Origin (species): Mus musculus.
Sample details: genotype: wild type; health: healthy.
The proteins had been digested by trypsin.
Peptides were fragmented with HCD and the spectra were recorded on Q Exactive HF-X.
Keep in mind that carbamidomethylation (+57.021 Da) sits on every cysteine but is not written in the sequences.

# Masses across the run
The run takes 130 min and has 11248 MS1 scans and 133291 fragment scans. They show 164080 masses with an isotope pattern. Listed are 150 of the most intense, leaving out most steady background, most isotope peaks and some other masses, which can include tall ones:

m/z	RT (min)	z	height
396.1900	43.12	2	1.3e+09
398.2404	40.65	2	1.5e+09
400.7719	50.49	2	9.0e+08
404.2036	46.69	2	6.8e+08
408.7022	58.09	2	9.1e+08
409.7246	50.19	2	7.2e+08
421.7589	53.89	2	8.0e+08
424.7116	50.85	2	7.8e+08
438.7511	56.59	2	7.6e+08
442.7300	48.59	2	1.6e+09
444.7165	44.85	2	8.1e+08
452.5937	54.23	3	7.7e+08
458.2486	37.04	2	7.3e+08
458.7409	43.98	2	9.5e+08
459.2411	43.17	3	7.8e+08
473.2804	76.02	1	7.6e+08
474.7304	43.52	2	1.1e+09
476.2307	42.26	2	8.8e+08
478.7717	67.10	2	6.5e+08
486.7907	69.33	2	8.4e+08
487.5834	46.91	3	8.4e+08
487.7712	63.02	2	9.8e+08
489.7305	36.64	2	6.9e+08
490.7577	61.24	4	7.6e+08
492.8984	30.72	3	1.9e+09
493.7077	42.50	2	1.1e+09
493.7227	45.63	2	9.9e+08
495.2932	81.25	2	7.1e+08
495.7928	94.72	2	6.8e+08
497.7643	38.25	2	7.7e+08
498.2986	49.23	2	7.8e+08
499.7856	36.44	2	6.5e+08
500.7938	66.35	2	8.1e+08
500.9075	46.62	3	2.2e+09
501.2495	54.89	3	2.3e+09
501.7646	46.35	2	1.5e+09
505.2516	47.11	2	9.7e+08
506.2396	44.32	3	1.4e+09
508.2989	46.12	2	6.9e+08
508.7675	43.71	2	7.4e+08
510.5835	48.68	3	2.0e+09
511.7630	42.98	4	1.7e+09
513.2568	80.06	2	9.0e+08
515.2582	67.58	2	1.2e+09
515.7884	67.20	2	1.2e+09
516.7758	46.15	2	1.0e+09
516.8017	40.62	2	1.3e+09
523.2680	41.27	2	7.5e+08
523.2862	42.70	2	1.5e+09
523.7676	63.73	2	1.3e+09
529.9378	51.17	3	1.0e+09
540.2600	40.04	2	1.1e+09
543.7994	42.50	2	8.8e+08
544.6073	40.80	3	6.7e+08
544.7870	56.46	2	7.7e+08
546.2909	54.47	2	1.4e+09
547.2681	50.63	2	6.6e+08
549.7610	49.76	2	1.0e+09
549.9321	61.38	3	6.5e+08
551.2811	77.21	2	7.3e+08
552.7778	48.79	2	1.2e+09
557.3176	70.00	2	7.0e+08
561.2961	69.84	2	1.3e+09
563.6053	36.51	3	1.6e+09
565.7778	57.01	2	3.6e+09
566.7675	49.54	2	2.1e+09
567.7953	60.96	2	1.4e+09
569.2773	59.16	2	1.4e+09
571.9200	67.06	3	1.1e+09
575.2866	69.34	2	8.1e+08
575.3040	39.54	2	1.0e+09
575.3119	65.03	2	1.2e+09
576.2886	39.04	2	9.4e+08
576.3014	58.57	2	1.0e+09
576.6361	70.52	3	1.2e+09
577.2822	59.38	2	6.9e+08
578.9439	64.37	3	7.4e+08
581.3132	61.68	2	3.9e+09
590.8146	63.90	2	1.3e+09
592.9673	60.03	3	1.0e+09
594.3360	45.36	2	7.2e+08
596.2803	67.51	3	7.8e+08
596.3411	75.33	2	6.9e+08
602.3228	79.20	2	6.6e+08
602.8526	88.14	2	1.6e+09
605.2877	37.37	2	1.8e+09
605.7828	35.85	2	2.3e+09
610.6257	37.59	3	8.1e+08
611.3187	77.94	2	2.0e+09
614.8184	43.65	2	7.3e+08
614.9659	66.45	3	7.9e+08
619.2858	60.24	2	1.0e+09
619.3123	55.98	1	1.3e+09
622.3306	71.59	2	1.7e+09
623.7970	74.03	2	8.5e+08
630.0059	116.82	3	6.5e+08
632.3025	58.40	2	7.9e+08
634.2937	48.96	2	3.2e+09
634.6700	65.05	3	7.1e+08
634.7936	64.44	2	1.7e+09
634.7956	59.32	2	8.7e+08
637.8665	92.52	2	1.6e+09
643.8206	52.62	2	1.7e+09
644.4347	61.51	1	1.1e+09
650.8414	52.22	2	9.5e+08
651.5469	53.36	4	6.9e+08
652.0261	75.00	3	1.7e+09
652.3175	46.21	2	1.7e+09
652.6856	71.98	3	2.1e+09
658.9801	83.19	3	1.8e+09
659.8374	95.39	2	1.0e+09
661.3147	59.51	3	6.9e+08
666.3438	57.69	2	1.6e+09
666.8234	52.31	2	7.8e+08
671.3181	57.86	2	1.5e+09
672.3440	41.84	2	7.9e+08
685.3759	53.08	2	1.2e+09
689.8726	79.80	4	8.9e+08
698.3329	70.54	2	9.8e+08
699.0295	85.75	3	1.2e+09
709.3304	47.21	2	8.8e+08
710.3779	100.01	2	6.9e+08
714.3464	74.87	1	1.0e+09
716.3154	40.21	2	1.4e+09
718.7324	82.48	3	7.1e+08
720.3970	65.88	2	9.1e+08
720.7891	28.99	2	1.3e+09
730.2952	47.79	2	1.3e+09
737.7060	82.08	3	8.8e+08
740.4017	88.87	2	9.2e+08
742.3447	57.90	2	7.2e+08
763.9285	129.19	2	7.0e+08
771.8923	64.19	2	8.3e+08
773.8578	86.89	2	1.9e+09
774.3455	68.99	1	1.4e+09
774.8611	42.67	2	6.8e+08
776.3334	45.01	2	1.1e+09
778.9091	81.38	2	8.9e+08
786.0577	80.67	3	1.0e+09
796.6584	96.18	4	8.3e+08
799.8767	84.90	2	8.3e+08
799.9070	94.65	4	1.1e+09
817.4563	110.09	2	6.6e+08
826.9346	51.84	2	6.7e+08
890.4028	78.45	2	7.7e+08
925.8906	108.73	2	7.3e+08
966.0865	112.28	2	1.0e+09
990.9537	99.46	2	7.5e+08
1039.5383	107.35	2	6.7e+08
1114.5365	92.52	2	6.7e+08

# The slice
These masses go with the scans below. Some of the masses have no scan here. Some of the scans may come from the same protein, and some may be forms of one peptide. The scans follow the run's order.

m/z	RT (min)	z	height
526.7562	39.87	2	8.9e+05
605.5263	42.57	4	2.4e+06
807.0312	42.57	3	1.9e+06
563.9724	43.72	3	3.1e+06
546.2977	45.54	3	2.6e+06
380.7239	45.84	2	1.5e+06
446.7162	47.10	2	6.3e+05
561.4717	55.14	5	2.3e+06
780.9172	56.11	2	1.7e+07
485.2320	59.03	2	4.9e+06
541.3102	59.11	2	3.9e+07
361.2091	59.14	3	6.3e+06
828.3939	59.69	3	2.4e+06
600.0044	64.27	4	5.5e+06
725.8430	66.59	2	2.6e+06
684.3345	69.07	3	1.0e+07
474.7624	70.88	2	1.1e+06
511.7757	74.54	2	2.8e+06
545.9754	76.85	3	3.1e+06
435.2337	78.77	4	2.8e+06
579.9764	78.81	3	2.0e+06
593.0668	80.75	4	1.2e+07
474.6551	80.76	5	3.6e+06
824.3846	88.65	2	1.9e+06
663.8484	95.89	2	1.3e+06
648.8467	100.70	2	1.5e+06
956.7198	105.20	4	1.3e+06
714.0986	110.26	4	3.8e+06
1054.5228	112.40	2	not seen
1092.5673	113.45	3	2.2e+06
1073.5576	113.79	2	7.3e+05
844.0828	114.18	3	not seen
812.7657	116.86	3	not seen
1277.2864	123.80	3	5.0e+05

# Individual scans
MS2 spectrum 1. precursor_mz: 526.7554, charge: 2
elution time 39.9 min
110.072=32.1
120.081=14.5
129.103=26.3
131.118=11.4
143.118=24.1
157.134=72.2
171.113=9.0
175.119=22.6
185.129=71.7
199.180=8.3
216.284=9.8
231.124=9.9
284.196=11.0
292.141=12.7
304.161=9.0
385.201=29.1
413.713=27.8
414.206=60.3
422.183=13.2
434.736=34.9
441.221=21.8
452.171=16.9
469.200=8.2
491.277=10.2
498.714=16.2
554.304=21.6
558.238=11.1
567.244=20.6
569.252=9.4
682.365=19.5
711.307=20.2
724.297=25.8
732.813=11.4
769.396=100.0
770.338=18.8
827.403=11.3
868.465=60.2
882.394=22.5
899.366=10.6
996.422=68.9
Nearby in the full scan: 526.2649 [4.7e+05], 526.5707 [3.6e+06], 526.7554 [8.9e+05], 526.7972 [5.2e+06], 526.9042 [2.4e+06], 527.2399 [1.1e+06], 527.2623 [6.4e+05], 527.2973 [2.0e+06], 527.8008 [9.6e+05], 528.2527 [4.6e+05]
ID: AVDSFETQR (prob. 90%)
Ion assignments:
120.081,imm F
143.118,a2
171.113,b2
175.119,y1
882.394,y7
Looks chimeric with: ALVSQLHER, 2+, precursor 526.80. Ions: b2 185.129, b3 284.196, y2 304.161, y3 441.221, y4 554.304, y5 682.365, y6 769.396, y7 868.465

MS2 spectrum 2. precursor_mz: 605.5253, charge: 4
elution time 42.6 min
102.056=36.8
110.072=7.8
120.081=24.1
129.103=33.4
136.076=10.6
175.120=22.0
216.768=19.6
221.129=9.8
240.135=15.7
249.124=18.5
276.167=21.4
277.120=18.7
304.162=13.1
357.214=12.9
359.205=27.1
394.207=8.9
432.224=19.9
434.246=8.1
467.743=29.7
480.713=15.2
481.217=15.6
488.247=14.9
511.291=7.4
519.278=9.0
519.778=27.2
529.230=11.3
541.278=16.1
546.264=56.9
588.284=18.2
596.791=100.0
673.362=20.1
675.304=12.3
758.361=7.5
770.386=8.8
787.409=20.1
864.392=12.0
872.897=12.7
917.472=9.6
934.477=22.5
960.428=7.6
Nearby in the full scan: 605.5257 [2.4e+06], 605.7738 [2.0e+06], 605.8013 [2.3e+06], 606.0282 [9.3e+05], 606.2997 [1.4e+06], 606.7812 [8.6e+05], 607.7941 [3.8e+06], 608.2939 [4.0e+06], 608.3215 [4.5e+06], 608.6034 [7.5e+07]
ID: EKVTASSENFHVGENDENQER (prob. 90%)
Ion assignments:
102.056,a1
110.072,imm H
120.081,imm F
175.120,y1
240.135,b2-H2O
304.162,y2
357.214,b3
432.224,y3
511.291,b5-H2O
546.264,y4
675.304,y5
758.361,b14++
872.897,b16++
Looks chimeric with: EFFNGKEPSR, 2+, precursor 605.80. Ions: b2 277.120, y3 359.205, y4 488.247, y6 673.362, y7 787.409, y8 934.477

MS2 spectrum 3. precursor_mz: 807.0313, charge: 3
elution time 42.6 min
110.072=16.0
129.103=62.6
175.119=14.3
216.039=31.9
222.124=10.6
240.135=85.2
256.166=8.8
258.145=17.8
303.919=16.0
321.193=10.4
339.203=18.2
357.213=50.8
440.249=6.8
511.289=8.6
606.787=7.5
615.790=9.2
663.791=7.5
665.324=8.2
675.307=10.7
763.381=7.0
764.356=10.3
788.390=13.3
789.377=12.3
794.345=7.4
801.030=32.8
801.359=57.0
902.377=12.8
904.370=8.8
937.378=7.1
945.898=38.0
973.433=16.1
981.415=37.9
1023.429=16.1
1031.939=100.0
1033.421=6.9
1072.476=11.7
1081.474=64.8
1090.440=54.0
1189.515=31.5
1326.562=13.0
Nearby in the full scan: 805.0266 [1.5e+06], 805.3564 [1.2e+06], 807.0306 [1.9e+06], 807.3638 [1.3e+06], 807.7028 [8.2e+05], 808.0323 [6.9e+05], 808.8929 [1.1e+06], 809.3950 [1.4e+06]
Same neutral mass as scan 2, at another charge and at about the same time. Recurring here: that scan's b3, y1 and y5.
ID: EKVTASSENFHVGENDENQER (prob. 99%)
Ion assignments:
110.072,imm H
175.119,y1
240.135,b2-H2O
258.145,b2
339.203,b3-H2O
357.213,b3
440.249,b4-H2O
511.289,b5-H2O
606.787,b11-H2O++
615.790,b11++
663.791,y11++
665.324,b12++
675.307,y5
794.345,y13++
801.030,precursor-H2O+++
801.359,precursor-NH3+++
902.377,y15++
904.370,y7
937.378,y16-NH3++
945.898,y16++
981.415,y17++
1023.429,y18-NH3++
1031.939,y18++
1033.421,y8
1072.476,y19-H2O++
1081.474,y19++
1090.440,y9
1189.515,y10
1326.562,y11

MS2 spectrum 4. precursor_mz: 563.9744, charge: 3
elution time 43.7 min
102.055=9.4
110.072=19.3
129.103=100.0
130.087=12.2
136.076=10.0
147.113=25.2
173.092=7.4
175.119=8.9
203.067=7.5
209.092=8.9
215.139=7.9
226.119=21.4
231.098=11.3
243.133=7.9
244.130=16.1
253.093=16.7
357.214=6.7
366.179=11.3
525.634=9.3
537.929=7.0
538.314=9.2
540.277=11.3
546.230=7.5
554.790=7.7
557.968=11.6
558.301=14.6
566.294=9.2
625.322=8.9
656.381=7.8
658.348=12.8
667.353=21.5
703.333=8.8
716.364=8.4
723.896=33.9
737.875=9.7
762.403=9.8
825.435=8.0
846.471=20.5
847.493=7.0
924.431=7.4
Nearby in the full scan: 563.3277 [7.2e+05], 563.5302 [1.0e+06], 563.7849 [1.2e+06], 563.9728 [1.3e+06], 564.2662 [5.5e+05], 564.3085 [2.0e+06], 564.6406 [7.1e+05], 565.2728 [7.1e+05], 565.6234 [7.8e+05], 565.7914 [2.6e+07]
ID: DKLEETKGQINSSIK (prob. 90%)
Ion assignments:
102.055,imm E
129.103,y1-H2O
130.087,y1-NH3
147.113,y1
226.119,b2-H2O
244.130,b2
357.214,b3
525.634,y14+++
538.314,y10++
557.968,precursor-H2O+++
558.301,precursor-NH3+++
658.348,y12-H2O++
667.353,y12++
723.896,y13++
846.471,y8

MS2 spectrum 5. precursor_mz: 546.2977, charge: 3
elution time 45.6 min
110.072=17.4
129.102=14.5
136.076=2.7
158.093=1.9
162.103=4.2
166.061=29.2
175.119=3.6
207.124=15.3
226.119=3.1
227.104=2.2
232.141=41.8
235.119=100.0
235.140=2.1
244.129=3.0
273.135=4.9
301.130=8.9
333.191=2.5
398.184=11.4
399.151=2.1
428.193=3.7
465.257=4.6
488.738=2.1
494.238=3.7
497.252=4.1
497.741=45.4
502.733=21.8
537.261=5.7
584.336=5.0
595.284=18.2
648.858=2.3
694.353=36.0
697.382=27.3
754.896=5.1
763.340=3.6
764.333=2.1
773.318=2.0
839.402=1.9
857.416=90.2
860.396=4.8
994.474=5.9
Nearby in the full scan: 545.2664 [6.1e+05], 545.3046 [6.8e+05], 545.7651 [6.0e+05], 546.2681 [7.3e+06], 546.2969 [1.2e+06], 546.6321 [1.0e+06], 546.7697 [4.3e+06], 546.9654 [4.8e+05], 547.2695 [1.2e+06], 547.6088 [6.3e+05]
ID: KDPEGAQILQERPR (prob. 90%)
Ion assignments:
158.093,y1-NH3
175.119,y1
226.119,b2-H2O
227.104,b2-NH3
244.129,b2
465.257,y12+++
584.336,y10++
648.858,y11++
697.382,y12++
754.896,y13++

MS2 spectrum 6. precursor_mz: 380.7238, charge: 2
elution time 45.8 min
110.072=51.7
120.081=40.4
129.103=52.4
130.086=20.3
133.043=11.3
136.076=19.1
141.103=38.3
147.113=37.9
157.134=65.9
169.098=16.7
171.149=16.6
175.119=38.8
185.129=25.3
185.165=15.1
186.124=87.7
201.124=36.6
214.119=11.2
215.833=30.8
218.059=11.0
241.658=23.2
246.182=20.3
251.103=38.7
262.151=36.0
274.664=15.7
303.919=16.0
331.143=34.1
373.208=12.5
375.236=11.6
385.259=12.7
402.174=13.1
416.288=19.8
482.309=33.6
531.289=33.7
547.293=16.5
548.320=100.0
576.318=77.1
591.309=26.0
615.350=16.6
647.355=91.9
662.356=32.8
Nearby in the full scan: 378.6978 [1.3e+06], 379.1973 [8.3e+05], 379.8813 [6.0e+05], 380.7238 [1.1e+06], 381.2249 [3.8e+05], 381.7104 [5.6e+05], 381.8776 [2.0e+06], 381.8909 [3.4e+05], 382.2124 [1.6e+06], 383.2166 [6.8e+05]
ID: LACGLVK (prob. 99%)
Ion assignments:
129.103,y1-H2O
130.086,y1-NH3
133.043,imm C(cam)
147.113,y1
157.134,a2
185.129,b2
246.182,y2
331.143,internal CGL
416.288,y4
576.318,y5
647.355,y6

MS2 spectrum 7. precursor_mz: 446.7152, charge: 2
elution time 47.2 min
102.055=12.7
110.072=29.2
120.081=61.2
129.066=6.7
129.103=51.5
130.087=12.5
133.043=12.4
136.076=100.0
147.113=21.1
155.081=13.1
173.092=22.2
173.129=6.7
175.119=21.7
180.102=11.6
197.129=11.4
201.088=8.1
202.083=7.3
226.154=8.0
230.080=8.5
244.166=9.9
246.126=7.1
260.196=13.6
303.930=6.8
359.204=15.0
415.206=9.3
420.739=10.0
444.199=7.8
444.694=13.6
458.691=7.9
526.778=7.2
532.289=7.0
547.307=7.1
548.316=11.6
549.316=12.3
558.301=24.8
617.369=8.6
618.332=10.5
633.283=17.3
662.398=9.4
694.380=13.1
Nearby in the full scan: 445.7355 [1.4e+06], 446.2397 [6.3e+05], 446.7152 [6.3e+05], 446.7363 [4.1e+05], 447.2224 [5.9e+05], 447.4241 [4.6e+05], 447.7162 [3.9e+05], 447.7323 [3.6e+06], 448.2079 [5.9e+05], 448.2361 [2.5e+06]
ID: CDSLELR (prob. 90%)
Ion assignments:
102.055,imm E
133.043,a1
175.119,y1
617.369,y5

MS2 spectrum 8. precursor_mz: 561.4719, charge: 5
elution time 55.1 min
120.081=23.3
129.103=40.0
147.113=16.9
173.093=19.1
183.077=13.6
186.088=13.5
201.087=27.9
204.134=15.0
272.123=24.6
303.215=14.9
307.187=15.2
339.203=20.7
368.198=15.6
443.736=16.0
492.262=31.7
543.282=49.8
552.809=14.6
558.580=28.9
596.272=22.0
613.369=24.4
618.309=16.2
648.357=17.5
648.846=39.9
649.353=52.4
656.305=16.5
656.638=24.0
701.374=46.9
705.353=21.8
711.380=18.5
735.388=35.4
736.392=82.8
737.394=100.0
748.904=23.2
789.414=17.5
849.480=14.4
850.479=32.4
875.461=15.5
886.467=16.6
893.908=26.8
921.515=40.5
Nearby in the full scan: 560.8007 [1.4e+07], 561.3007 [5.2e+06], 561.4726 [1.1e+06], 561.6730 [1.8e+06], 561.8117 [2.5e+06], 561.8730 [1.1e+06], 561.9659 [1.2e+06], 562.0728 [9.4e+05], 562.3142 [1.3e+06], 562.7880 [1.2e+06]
ID: YRDMAEPAKETDHEIPTISGSTKPE as its M+1 isotope (prob. 50%)
Ion assignments:
543.282,y5-H2O
558.580,b14+++
596.272,b10++
618.309,y6
893.908,b15++

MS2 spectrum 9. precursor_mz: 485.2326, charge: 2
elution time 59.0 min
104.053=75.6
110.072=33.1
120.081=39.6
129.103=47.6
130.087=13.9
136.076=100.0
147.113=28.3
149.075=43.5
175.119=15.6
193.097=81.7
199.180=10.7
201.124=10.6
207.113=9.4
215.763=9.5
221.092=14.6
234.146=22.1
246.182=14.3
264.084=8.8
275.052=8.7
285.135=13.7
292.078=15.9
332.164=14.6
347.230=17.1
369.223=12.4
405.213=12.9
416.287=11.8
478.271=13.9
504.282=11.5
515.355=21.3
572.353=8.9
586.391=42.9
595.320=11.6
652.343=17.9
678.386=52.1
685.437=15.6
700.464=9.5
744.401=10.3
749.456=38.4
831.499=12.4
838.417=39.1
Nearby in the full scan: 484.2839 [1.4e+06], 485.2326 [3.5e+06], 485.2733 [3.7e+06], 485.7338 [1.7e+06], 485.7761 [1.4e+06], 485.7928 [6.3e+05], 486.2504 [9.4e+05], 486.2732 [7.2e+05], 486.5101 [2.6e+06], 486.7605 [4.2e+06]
ID: MCSLMLSK (prob. 99%)
Ion assignments:
104.053,imm M
129.103,y1-H2O
130.087,y1-NH3
147.113,y1
234.146,y2
264.084,a2
292.078,b2
332.164,internal SLM
347.230,y3
478.271,y4
678.386,y6
838.417,y7
Looks chimeric with: GYYAVAVVK, 2+, precursor 485.27. Ions: b2 221.092, y2 246.182, y4 416.287, y5 515.355, y6 586.391, y7 749.456

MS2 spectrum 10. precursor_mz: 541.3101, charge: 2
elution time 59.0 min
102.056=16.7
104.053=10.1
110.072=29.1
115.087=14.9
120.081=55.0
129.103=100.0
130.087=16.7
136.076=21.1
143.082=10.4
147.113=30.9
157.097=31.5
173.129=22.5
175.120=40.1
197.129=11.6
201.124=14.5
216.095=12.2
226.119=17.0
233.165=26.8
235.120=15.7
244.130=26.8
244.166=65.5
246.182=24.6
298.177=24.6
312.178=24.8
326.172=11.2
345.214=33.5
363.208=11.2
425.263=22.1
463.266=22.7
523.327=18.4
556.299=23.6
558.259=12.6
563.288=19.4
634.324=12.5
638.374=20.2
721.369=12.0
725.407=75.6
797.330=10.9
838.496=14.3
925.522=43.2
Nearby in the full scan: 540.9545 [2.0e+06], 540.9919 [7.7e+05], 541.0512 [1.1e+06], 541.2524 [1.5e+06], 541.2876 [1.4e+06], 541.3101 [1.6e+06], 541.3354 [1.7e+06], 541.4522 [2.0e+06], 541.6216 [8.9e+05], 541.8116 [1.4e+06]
ID: GVSLSNVIHR (prob. 99%)
Ion assignments:
110.072,imm H
129.103,a2
157.097,b2
173.129,internal SL-CO
175.120,y1
201.124,internal SL
226.119,b3-H2O
244.130,b3
312.178,y2
363.208,y6++
425.263,y3
463.266,y8++
638.374,y5
725.407,y6
838.496,y7
925.522,y8

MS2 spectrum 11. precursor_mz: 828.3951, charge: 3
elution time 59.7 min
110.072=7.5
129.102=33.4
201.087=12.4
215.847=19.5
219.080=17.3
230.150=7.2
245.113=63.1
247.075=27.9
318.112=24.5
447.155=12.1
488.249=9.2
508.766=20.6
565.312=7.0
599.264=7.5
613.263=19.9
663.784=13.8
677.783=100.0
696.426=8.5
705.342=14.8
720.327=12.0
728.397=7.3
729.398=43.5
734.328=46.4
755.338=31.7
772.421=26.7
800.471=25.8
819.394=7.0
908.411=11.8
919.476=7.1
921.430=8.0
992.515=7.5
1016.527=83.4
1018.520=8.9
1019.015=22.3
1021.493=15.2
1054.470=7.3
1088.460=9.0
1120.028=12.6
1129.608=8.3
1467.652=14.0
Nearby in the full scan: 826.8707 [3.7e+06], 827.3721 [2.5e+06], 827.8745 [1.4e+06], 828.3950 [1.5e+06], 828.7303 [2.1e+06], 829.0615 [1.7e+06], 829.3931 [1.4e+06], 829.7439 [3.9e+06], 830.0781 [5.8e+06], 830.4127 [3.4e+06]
ID: DMAEPAKETDHEIPTISGSTKPE (prob. 90%)
Ion assignments:
110.072,imm H
201.087,internal AE
219.080,a2
230.150,internal TK
245.113,y2
247.075,b2
318.112,b3
447.155,b4
508.766,y10++
565.312,y11++
613.263,b11++
677.783,b12++
705.342,y7
734.328,b13++
919.476,y9
1016.527,y10
1019.015,y19++
1088.460,b10
1120.028,b21++
1129.608,y11
1467.652,b13

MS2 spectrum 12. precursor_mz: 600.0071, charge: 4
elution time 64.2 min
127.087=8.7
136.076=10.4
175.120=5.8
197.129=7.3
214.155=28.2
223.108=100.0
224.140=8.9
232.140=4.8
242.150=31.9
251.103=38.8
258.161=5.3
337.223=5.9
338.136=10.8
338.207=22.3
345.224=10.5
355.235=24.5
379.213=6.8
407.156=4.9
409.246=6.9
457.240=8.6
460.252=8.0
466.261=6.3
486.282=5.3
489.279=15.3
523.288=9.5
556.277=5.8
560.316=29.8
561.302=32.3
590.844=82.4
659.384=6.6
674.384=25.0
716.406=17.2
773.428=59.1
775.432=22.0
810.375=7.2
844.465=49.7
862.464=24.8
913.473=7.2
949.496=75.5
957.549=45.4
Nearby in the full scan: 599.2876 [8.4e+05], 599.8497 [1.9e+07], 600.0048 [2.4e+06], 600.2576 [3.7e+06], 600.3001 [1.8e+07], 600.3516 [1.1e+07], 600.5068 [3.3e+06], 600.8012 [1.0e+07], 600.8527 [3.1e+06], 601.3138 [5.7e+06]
ID: VWCDGCYDMVHYGHSNQLR (prob. 60%)
Ion assignments:
136.076,imm Y
175.120,y1
258.161,a2
556.277,y9++
810.375,y13++
Looks chimeric with: SYSSTLTDLGR, 2+, precursor 600.30. Ions: y2 232.140, b2 251.103, b3 338.136, y3 345.224, y4 460.252, y5 561.302, y6 674.384, y7 775.432, y8 862.464, y9 949.496

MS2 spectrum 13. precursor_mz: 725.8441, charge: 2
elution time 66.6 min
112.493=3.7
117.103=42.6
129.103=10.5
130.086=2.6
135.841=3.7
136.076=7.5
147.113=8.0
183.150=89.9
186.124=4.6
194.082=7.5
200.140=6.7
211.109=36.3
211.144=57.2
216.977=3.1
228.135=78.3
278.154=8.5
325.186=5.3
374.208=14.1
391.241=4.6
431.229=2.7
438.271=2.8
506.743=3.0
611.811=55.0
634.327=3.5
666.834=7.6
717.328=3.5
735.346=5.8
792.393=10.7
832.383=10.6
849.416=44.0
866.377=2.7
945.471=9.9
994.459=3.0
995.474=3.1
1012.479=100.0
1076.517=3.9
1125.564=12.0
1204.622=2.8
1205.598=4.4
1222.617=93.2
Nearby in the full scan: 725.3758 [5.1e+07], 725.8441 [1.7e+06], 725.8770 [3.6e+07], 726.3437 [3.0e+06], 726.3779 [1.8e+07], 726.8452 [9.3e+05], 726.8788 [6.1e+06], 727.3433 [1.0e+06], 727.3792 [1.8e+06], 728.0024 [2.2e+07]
ID: KFEDEYSEYLK (prob. 60%)
Ion assignments:
129.103,y1-H2O
130.086,y1-NH3
136.076,imm Y
147.113,y1
717.328,precursor-NH3++
Looks chimeric with: VQPIYGGTNEIMK, 2+, precursor 725.37. Ions: b2 228.135, y2 278.154, b3 325.186, b4 438.271, y5 634.327, y7 792.393, y8 849.416, y9 1012.479, y10 1125.564, y11 1222.617

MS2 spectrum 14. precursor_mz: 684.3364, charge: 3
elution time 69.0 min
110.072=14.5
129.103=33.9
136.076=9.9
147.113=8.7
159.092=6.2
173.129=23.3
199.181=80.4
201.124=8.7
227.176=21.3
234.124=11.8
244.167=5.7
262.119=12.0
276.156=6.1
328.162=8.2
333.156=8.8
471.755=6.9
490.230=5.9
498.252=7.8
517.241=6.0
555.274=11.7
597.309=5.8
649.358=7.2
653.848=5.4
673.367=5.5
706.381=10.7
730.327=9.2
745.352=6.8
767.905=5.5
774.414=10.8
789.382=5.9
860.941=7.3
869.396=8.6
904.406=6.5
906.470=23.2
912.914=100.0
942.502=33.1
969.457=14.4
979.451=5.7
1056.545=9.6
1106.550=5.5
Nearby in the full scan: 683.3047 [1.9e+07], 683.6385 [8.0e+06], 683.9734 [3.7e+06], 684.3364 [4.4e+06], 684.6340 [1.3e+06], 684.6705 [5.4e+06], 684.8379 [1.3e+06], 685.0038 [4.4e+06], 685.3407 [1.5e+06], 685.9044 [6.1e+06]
ID: IISCCRPASNWGPYLEK (prob. 99%)
Ion assignments:
129.103,y1-H2O
136.076,imm Y
147.113,y1
159.092,imm W
173.129,internal IS-CO
199.181,a2
201.124,internal IS
227.176,b2
276.156,y2
649.358,y5
706.381,y6
789.382,y13++
869.396,y14++
904.406,y15-NH3++
912.914,y15++
969.457,y16++
Looks chimeric with: SDKWIDIHNPATNEVVGR, 3+, precursor 684.35. Ions: b4 517.241, y6 673.367, b6 745.352, y7 774.414, y9 942.502, y10 1056.545

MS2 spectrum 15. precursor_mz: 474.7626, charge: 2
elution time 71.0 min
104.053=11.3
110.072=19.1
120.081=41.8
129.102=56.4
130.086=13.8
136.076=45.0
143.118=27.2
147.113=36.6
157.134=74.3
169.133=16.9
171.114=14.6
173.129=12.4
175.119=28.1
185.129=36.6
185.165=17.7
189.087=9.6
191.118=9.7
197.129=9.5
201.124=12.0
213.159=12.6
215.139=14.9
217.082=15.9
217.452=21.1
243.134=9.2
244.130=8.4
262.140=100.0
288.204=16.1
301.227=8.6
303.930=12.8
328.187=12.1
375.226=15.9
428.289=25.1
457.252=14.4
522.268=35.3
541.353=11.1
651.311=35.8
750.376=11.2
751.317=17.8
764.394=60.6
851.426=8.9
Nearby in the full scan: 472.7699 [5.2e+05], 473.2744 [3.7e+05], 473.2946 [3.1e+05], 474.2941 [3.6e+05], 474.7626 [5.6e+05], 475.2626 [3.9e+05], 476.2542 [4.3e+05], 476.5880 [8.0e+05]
ID: AILEFAER (prob. 99%)
Ion assignments:
120.081,imm F
157.134,a2
175.119,y1
185.129,b2
522.268,y4
651.311,y5
764.394,y6

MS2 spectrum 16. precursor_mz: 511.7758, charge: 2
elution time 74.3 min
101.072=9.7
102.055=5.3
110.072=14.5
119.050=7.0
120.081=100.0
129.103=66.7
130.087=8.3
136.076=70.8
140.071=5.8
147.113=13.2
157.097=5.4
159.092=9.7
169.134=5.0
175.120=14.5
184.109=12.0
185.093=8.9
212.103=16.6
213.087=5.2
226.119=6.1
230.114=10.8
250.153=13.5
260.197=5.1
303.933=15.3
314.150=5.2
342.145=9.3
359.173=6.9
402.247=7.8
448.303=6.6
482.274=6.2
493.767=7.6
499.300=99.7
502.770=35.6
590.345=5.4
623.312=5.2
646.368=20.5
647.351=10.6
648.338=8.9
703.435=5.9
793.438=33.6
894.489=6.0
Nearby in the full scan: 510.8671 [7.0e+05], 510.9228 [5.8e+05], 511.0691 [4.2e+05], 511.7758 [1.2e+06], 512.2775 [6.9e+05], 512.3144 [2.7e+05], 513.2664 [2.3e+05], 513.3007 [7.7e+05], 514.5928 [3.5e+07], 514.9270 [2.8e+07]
ID: QTFFPGGLR (prob. 99%)
Ion assignments:
101.072,a1
120.081,imm F
175.120,y1
212.103,b2-H2O
213.087,b2-NH3
230.114,b2
250.153,y5++
359.173,b3-H2O
402.247,y4
482.274,y5-NH3
499.300,y5
502.770,precursor-H2O++
646.368,y6
793.438,y7
894.489,y8

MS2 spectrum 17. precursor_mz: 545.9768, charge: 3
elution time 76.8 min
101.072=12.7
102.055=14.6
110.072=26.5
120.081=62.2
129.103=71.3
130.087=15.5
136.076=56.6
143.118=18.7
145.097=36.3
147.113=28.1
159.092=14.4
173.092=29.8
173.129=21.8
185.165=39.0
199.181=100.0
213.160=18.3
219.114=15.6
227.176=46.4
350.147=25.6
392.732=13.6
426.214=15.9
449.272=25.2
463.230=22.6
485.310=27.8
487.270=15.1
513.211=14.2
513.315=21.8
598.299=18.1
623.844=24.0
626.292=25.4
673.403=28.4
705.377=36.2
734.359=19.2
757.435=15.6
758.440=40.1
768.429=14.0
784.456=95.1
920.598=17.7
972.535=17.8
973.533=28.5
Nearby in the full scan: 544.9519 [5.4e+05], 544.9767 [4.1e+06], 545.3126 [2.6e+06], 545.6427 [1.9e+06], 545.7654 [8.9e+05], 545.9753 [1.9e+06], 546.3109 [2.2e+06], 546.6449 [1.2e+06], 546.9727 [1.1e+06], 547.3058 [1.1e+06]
ID: LLYPDHIPTTPLQK (prob. 90%)
Ion assignments:
101.072,imm Q
110.072,imm H
129.103,y1-H2O
130.087,y1-NH3
136.076,imm Y
147.113,y1
199.181,a2
227.176,b2
350.147,internal PDH
392.732,y7++
449.272,y8++
463.230,internal PDHI
485.310,y4
513.211,internal YPDH
623.844,y11++
705.377,y12++
784.456,y7

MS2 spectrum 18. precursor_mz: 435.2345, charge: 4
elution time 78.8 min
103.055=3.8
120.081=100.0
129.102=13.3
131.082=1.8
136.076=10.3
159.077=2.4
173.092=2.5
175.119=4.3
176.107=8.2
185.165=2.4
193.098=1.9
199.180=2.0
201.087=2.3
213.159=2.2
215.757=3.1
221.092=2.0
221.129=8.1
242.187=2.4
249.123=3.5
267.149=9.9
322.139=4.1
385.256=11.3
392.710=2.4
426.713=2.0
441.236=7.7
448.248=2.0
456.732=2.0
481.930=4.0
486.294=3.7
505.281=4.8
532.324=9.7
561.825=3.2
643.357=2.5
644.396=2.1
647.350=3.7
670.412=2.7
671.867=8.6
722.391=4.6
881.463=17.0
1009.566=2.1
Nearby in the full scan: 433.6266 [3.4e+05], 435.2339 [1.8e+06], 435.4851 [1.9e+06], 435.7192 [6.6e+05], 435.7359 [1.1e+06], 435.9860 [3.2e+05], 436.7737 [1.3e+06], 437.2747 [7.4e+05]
ID: FFTGYIKPHDFPIR (prob. 99%)
Ion assignments:
120.081,imm F
131.082,internal TG-CO
136.076,imm Y
159.077,internal TG
175.119,y1
193.098,internal GY-CO
221.092,internal GY
221.129,internal FT-CO
242.187,internal IK
249.123,internal FT
267.149,a2
322.139,internal TGY
385.256,y3
392.710,y6++
441.236,y7++
448.248,y11+++
481.930,y12+++
505.281,y8++
532.324,y4
561.825,y9++
643.357,y10++
647.350,y5
671.867,y11++
722.391,y12++
881.463,y7
1009.566,y8

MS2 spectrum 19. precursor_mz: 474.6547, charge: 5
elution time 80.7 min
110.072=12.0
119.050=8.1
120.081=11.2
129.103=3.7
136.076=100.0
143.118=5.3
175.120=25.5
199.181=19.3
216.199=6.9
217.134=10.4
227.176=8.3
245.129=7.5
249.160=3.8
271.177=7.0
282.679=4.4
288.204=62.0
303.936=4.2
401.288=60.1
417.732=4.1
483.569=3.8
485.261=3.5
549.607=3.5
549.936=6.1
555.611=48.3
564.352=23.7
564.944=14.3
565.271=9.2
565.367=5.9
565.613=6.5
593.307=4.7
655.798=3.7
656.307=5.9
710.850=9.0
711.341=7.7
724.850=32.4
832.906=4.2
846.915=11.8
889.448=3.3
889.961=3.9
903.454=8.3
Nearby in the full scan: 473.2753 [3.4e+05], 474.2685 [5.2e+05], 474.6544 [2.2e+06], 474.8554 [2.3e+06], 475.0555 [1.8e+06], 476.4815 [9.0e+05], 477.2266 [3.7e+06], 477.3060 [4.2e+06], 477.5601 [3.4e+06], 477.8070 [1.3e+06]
ID: ILQHKDEFNADHPFIYIIR (prob. 90%)
Ion assignments:
110.072,imm H
120.081,imm F
136.076,imm Y
175.120,y1
199.181,a2
217.134,internal PF-CO
227.176,b2
245.129,internal PF
271.177,y2-NH3
282.679,y4++
288.204,y2
401.288,y3
483.569,b12+++
564.352,y4
564.944,b14+++
724.850,b12++
846.915,b14++
903.454,b15++

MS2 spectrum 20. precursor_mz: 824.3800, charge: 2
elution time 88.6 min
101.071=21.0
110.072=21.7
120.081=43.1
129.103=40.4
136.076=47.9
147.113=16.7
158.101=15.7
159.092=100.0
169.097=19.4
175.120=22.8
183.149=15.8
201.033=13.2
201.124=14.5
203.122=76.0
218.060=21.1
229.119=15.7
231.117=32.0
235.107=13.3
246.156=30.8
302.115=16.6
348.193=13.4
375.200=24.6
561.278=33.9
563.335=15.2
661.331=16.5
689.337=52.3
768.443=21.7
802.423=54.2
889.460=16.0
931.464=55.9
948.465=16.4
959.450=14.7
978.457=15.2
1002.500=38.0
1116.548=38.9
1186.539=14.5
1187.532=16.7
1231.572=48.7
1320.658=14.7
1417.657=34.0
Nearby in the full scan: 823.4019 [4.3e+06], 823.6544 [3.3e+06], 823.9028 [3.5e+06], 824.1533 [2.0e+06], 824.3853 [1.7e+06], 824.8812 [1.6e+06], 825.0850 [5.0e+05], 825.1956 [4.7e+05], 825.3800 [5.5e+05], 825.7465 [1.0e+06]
ID: MVWDNAEIQWEAR (prob. 90%)
Ion assignments:
101.071,imm Q
159.092,imm W
175.120,y1
203.122,a2
231.117,b2
246.156,y2
302.115,internal WD
375.200,y3
561.278,y4
689.337,y5
802.423,y6
931.464,y7
1002.500,y8
1116.548,y9
1231.572,y10
1417.657,y11

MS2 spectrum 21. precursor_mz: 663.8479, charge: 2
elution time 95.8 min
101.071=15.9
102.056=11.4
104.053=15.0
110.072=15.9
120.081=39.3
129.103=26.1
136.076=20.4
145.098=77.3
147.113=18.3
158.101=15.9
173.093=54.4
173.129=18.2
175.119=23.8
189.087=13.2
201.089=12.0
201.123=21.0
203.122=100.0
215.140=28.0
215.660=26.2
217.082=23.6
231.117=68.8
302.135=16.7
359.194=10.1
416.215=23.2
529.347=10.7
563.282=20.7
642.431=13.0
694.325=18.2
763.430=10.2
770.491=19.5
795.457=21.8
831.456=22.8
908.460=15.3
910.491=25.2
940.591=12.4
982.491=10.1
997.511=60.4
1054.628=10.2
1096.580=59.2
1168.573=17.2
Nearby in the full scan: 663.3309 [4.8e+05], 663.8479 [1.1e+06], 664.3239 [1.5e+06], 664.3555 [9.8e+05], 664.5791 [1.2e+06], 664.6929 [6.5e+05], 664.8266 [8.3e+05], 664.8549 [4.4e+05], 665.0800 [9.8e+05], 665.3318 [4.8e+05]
ID: MVVSDFQVFVR (prob. 99%)
Ion assignments:
101.071,imm Q
104.053,imm M
120.081,imm F
175.119,y1
203.122,a2
231.117,b2
795.457,y6
910.491,y7
997.511,y8
1096.580,y9
Looks chimeric with: TAELSLDQFHDKTPYTIMFGPDK, 4+, precursor 664.33. Ions: y1 147.113, b2 173.093, b3 302.135, y3 359.194, y4 416.215, y5 563.282, y6 694.325, y8 908.460, y10 1168.573

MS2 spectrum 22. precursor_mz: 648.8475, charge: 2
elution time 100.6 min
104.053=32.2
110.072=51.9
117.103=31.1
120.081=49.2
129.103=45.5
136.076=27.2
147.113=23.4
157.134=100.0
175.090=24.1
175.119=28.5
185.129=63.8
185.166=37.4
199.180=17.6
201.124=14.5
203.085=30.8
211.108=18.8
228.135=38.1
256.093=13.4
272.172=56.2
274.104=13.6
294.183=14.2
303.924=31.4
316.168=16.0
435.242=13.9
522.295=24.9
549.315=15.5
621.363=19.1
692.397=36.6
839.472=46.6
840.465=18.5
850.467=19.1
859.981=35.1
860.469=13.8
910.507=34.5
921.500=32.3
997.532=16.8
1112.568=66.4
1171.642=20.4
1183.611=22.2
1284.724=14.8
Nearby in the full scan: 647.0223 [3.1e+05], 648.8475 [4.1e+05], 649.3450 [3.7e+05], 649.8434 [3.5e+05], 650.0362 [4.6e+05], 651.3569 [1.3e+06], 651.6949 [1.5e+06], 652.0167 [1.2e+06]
ID: LAN(deam)SAFAVDLFK (prob. 99%)
Ion assignments:
120.081,imm F
129.103,y1-H2O
147.113,y1
157.134,a2
185.129,b2
256.093,internal AN(deam)S-H2O
274.104,internal AN(deam)S
294.183,y2
522.295,y4
621.363,y5
692.397,y6
839.472,y7
910.507,y8
997.532,y9
1112.568,y10
1183.611,y11

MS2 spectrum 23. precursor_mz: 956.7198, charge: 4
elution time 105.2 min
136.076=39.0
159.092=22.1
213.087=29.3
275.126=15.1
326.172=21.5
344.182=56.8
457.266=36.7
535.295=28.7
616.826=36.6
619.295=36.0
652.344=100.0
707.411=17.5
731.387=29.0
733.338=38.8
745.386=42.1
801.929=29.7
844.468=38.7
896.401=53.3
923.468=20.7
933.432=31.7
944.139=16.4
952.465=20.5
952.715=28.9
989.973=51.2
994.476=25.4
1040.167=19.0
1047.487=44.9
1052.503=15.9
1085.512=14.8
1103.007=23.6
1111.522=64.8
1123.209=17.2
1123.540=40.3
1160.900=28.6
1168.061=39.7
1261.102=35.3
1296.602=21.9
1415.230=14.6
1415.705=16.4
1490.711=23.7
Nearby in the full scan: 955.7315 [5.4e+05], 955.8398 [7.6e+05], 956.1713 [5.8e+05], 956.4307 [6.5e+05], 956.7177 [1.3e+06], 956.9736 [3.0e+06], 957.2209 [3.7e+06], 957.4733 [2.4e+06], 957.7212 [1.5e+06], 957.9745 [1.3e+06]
ID: (ac)-STLLIHHPQYAWLQDLGLREDNEGVYNGSWGGR (prob. 99%)
Ion assignments:
136.076,imm Y
159.092,imm W
213.087,b2-H2O
275.126,internal HH
326.172,b3-H2O
344.182,b3
457.266,b4
535.295,b9++
616.826,b10++
619.295,y6
652.344,b11++
707.411,b6
733.338,y7
745.386,b12++
801.929,b13++
844.468,b7
896.401,y8
923.468,b15++
933.432,y17++
952.465,precursor-NH3++++
952.715,precursor-NH3++++ iso1
989.973,y18++
1047.487,y19++
1052.503,y10
1085.512,y28+++
1103.007,y20-NH3++
1111.522,y20++
1123.209,y29+++
1123.540,y29+++ iso1
1160.900,y30+++
1168.061,y21++
1261.102,y22++
1490.711,y26++

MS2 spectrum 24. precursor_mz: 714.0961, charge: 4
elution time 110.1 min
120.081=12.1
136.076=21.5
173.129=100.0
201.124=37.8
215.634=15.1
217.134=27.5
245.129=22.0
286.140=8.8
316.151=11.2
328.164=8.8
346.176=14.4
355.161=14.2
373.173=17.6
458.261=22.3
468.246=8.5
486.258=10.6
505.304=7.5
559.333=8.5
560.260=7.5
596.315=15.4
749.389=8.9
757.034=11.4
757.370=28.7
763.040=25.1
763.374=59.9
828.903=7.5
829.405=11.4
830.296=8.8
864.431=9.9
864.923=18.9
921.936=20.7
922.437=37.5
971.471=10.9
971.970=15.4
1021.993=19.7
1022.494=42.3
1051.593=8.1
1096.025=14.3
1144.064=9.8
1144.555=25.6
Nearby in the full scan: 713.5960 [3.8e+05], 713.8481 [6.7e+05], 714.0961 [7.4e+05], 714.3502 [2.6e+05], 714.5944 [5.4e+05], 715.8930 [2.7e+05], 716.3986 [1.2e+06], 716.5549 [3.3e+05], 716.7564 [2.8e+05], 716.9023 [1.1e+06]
ID: MHCCVAAYISDYAFLGTALLPHQSK (prob. 60%)
Ion assignments:
120.081,imm F
136.076,imm Y
596.315,y5
830.296,b7
1051.593,y10

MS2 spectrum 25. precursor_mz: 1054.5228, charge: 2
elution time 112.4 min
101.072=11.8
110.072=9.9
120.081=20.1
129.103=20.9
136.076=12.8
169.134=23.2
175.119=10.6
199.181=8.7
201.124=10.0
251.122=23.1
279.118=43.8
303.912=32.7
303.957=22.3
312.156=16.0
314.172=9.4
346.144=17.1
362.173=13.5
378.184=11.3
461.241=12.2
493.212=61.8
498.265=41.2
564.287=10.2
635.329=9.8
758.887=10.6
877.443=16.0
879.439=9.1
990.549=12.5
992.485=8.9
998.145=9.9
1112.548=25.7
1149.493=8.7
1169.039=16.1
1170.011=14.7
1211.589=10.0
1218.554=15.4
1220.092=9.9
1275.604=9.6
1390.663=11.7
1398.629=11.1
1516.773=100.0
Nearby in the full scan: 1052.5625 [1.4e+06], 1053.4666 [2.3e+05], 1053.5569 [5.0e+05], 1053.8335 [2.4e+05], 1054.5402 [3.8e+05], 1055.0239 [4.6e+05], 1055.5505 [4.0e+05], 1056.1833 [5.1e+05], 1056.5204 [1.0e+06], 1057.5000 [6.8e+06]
ID: MFVDVPDNTVILDEMTLR (prob. 90%)
Ion assignments:
120.081,imm F
175.119,y1
251.122,a2
279.118,b2
312.156,internal DVP
314.172,internal VDV
362.173,internal FVD
378.184,b3
461.241,internal FVDV
493.212,b4
758.887,y13++
877.443,y7
1516.773,y13

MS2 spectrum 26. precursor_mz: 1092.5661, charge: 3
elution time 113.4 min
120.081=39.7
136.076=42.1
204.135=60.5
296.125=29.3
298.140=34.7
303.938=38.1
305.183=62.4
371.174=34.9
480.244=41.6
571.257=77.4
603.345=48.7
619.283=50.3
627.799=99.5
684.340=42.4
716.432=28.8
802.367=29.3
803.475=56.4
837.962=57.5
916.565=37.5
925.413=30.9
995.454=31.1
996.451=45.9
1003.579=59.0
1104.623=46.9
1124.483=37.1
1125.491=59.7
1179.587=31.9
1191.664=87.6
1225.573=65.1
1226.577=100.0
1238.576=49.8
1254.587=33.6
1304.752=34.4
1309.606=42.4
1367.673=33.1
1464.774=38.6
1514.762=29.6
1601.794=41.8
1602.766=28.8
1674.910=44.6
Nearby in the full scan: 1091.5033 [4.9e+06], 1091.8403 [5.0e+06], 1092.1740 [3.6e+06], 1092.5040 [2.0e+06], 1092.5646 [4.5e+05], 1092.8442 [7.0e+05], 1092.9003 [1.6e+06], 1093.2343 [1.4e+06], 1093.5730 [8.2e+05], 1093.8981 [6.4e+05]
ID: QLCERDPAGNILFSPICLSTSLSLAQVGTK (prob. 98%)
Ion assignments:
120.081,imm F
305.183,y3
371.174,internal PIC
571.257,b10++
603.345,y6
619.283,b11-NH3++
627.799,b11++
684.340,b12++
716.432,y7
803.475,y8
837.962,y16++
1003.579,y10
1104.623,y11
1124.483,b10-NH3
1191.664,y12
1254.587,b11
1304.752,y13
1367.673,b12
1464.774,y14
1514.762,b13
1601.794,b14
1674.910,y16

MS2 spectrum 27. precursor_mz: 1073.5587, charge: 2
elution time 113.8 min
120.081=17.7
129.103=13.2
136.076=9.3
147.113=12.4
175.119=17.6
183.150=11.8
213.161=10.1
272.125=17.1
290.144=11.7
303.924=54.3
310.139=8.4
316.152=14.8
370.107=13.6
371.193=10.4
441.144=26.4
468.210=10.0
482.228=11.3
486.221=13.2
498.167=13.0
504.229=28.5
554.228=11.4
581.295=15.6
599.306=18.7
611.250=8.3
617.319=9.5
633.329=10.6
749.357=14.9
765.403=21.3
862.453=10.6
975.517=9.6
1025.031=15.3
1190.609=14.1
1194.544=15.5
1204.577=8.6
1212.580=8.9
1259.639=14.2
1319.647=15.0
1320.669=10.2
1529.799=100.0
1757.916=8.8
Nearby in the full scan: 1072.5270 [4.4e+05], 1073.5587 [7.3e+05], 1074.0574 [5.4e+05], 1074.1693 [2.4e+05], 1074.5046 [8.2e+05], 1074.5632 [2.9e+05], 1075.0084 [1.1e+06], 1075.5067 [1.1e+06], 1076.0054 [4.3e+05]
ID: TSTVDLPIESQLLW(diox)QLDR (prob. 85%)
Ion assignments:
175.119,y1
272.125,b3-H2O
290.144,y2
316.152,internal TVD
371.193,b4-H2O
486.221,b5-H2O
504.229,b5
599.306,b6-H2O
617.319,b6
749.357,y5
765.403,y12++
862.453,y6
975.517,y7
1190.609,y9
1319.647,y10
1529.799,y12
1757.916,y14

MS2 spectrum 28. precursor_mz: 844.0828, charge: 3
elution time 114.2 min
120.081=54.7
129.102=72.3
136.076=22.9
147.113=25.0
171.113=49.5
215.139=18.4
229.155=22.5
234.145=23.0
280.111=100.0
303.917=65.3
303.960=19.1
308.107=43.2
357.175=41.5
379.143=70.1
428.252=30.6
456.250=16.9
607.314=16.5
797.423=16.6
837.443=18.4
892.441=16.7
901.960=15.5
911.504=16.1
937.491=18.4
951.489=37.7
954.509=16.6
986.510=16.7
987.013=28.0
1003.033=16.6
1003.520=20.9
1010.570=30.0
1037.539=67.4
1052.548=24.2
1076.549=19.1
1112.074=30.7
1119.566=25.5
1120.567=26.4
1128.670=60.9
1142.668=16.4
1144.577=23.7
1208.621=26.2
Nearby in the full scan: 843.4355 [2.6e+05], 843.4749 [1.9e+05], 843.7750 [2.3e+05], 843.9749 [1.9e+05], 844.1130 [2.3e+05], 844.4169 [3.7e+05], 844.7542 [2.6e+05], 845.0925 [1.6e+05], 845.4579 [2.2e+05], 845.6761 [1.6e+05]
ID: CFAFMEMDEIKPGPIVIELYK (prob. 90%)
Ion assignments:
120.081,imm F
129.102,y1-H2O
136.076,imm Y
147.113,y1
280.111,a2
308.107,b2
379.143,b3
937.491,y16++
1003.033,y17++
1076.549,y18++
1112.074,y19++
1128.670,y10

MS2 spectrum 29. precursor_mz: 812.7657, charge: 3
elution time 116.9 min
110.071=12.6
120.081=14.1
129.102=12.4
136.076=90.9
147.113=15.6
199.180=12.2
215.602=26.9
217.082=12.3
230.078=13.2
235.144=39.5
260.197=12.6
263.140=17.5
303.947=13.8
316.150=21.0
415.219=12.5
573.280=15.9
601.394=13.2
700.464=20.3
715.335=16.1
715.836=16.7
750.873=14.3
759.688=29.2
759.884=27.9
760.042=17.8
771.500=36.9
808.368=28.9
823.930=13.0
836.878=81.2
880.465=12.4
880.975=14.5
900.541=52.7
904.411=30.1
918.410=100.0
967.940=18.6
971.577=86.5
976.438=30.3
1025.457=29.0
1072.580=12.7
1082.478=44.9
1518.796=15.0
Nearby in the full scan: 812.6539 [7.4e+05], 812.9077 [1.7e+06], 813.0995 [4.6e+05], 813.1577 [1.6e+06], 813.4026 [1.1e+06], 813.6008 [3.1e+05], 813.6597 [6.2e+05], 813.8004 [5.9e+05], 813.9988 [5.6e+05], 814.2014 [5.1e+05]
ID: YVSEVVIGAPYSVTAELLNHFK (prob. 90%)
Ion assignments:
110.071,imm H
120.081,imm F
129.102,y1-H2O
136.076,imm Y
147.113,y1
235.144,a2
263.140,b2
316.150,internal VSE
415.219,internal VSEV
823.930,y15++
880.465,y16++
1072.580,y9
1518.796,y13

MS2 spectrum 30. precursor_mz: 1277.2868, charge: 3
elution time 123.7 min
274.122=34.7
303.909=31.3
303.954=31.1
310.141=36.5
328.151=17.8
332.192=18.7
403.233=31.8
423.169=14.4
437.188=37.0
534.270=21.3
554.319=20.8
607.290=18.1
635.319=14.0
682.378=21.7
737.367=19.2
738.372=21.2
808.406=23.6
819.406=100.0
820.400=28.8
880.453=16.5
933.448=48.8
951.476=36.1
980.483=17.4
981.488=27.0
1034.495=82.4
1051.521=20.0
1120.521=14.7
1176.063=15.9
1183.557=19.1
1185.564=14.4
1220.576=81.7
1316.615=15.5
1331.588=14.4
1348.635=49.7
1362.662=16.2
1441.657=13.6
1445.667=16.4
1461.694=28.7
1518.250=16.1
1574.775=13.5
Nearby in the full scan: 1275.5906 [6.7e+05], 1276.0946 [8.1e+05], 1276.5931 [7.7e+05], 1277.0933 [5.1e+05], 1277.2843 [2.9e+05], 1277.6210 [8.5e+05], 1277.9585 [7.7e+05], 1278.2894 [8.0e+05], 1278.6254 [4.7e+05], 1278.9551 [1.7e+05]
ID: DVEDESTGLEKIEQQLNPETLLQWTNPSTMANAK (prob. 90%)
Ion assignments:
310.141,internal PET-H2O
328.151,internal PET
332.192,y3
403.233,y4
534.270,y5
554.319,internal PETLL
635.319,y6
682.378,internal PETLLQ
819.406,y8
933.448,y9
951.476,y17++
1034.495,y10
1176.063,b21-H2O++
1220.576,y11
1316.615,b12
1348.635,y12
1445.667,b13

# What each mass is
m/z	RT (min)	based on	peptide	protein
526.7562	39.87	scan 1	AVDSFETQR	Ptpn9
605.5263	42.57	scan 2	EKVTASSENFHVGENDENQER	Slc6a14
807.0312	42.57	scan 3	EKVTASSENFHVGENDENQER	Slc6a14
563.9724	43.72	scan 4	DKLEETKGQINSSIK	Serpinb5
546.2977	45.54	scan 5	KDPEGAQILQERPR	Coq4
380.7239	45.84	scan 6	LACGLVK	Capn5
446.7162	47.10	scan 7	CDSLELR	Brap
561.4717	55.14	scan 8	YRDMAEPAKETDHEIPTISGSTKPE as its M+1 isotope (uncertain)	Slc6a14, if the peptide is right
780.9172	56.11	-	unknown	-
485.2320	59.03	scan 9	MCSLMLSK	Eif4g2
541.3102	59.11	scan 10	GVSLSNVIHR	Serpinb5
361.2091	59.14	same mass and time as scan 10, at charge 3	GVSLSNVIHR	Serpinb5
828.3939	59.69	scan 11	DMAEPAKETDHEIPTISGSTKPE	Slc6a14
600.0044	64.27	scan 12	VWCDGCYDMVHYGHSNQLR (uncertain)	Pcyt2, if the peptide is right
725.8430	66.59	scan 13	KFEDEYSEYLK (uncertain)	Ppil3, if the peptide is right
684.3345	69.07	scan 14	IISCCRPASNWGPYLEK	Slc6a14
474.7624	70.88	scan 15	AILEFAER	Ptpn9
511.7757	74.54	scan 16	QTFFPGGLR	B3galt5
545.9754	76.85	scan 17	LLYPDHIPTTPLQK	Coq4
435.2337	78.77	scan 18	FFTGYIKPHDFPIR	B3galt5
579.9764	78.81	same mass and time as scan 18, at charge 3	FFTGYIKPHDFPIR	B3galt5
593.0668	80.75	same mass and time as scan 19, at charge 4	ILQHKDEFNADHPFIYIIR	Serpinb5
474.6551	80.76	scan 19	ILQHKDEFNADHPFIYIIR	Serpinb5
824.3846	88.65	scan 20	MVWDNAEIQWEAR	Art3
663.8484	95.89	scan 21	MVVSDFQVFVR	Mgll
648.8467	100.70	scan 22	LAN(deam)SAFAVDLFK	Serpinb5
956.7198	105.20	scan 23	(ac)-STLLIHHPQYAWLQDLGLREDNEGVYNGSWGGR	Aldh7a1
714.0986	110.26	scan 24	MHCCVAAYISDYAFLGTALLPHQSK (uncertain)	Acot8, if the peptide is right
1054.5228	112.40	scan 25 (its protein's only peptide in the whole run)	MFVDVPDNTVILDEMTLR	Ccser2 (rests on one peptide)
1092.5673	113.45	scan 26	QLCERDPAGNILFSPICLSTSLSLAQVGTK	Serpinb5
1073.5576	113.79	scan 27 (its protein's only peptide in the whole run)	TSTVDLPIESQLLW(diox)QLDR	Hspa4 (rests on one peptide)
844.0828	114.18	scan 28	CFAFMEMDEIKPGPIVIELYK	Aida
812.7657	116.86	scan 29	YVSEVVIGAPYSVTAELLNHFK	Pcyt2
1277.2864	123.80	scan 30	DVEDESTGLEKIEQQLNPETLLQWTNPSTMANAK	Serpinb5

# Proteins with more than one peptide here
- Scans 1 and 15: 2 peptides of Tyrosine-protein phosphatase non-receptor type 9 (Ptpn9, O35239). These scans cover residues 138-146 and 570-577 of its 593 residues.
- Scans 2, 3, 11 and 14: 3 peptides of Sodium- and chloride-dependent neutral and basic amino acid transporter B(0+) (Slc6a14, Q9JMA9). These scans cover residues 16-36, 592-608 and 616-638 of its 638 residues. Scan 8 may belong here too.
- Scans 4, 10, 19, 22, 26 and 30: 6 peptides of Serpin B5 (Serpinb5, P70124). These scans cover residues 6-47, 123-137, 235-268, 312-321 and 341-359 of its 375 residues.
- Scans 5 and 17: 2 peptides of Ubiquinone biosynthesis protein COQ4 homolog, mitochondrial (Coq4, Q8BGB8). These scans cover residues 37-50 and 92-105 of its 266 residues.
- Scans 16 and 18: 2 peptides of Beta-1,3-galactosyltransferase 5 (B3galt5, Q9JI67). These scans cover residues 177-190 and 262-270 of its 308 residues.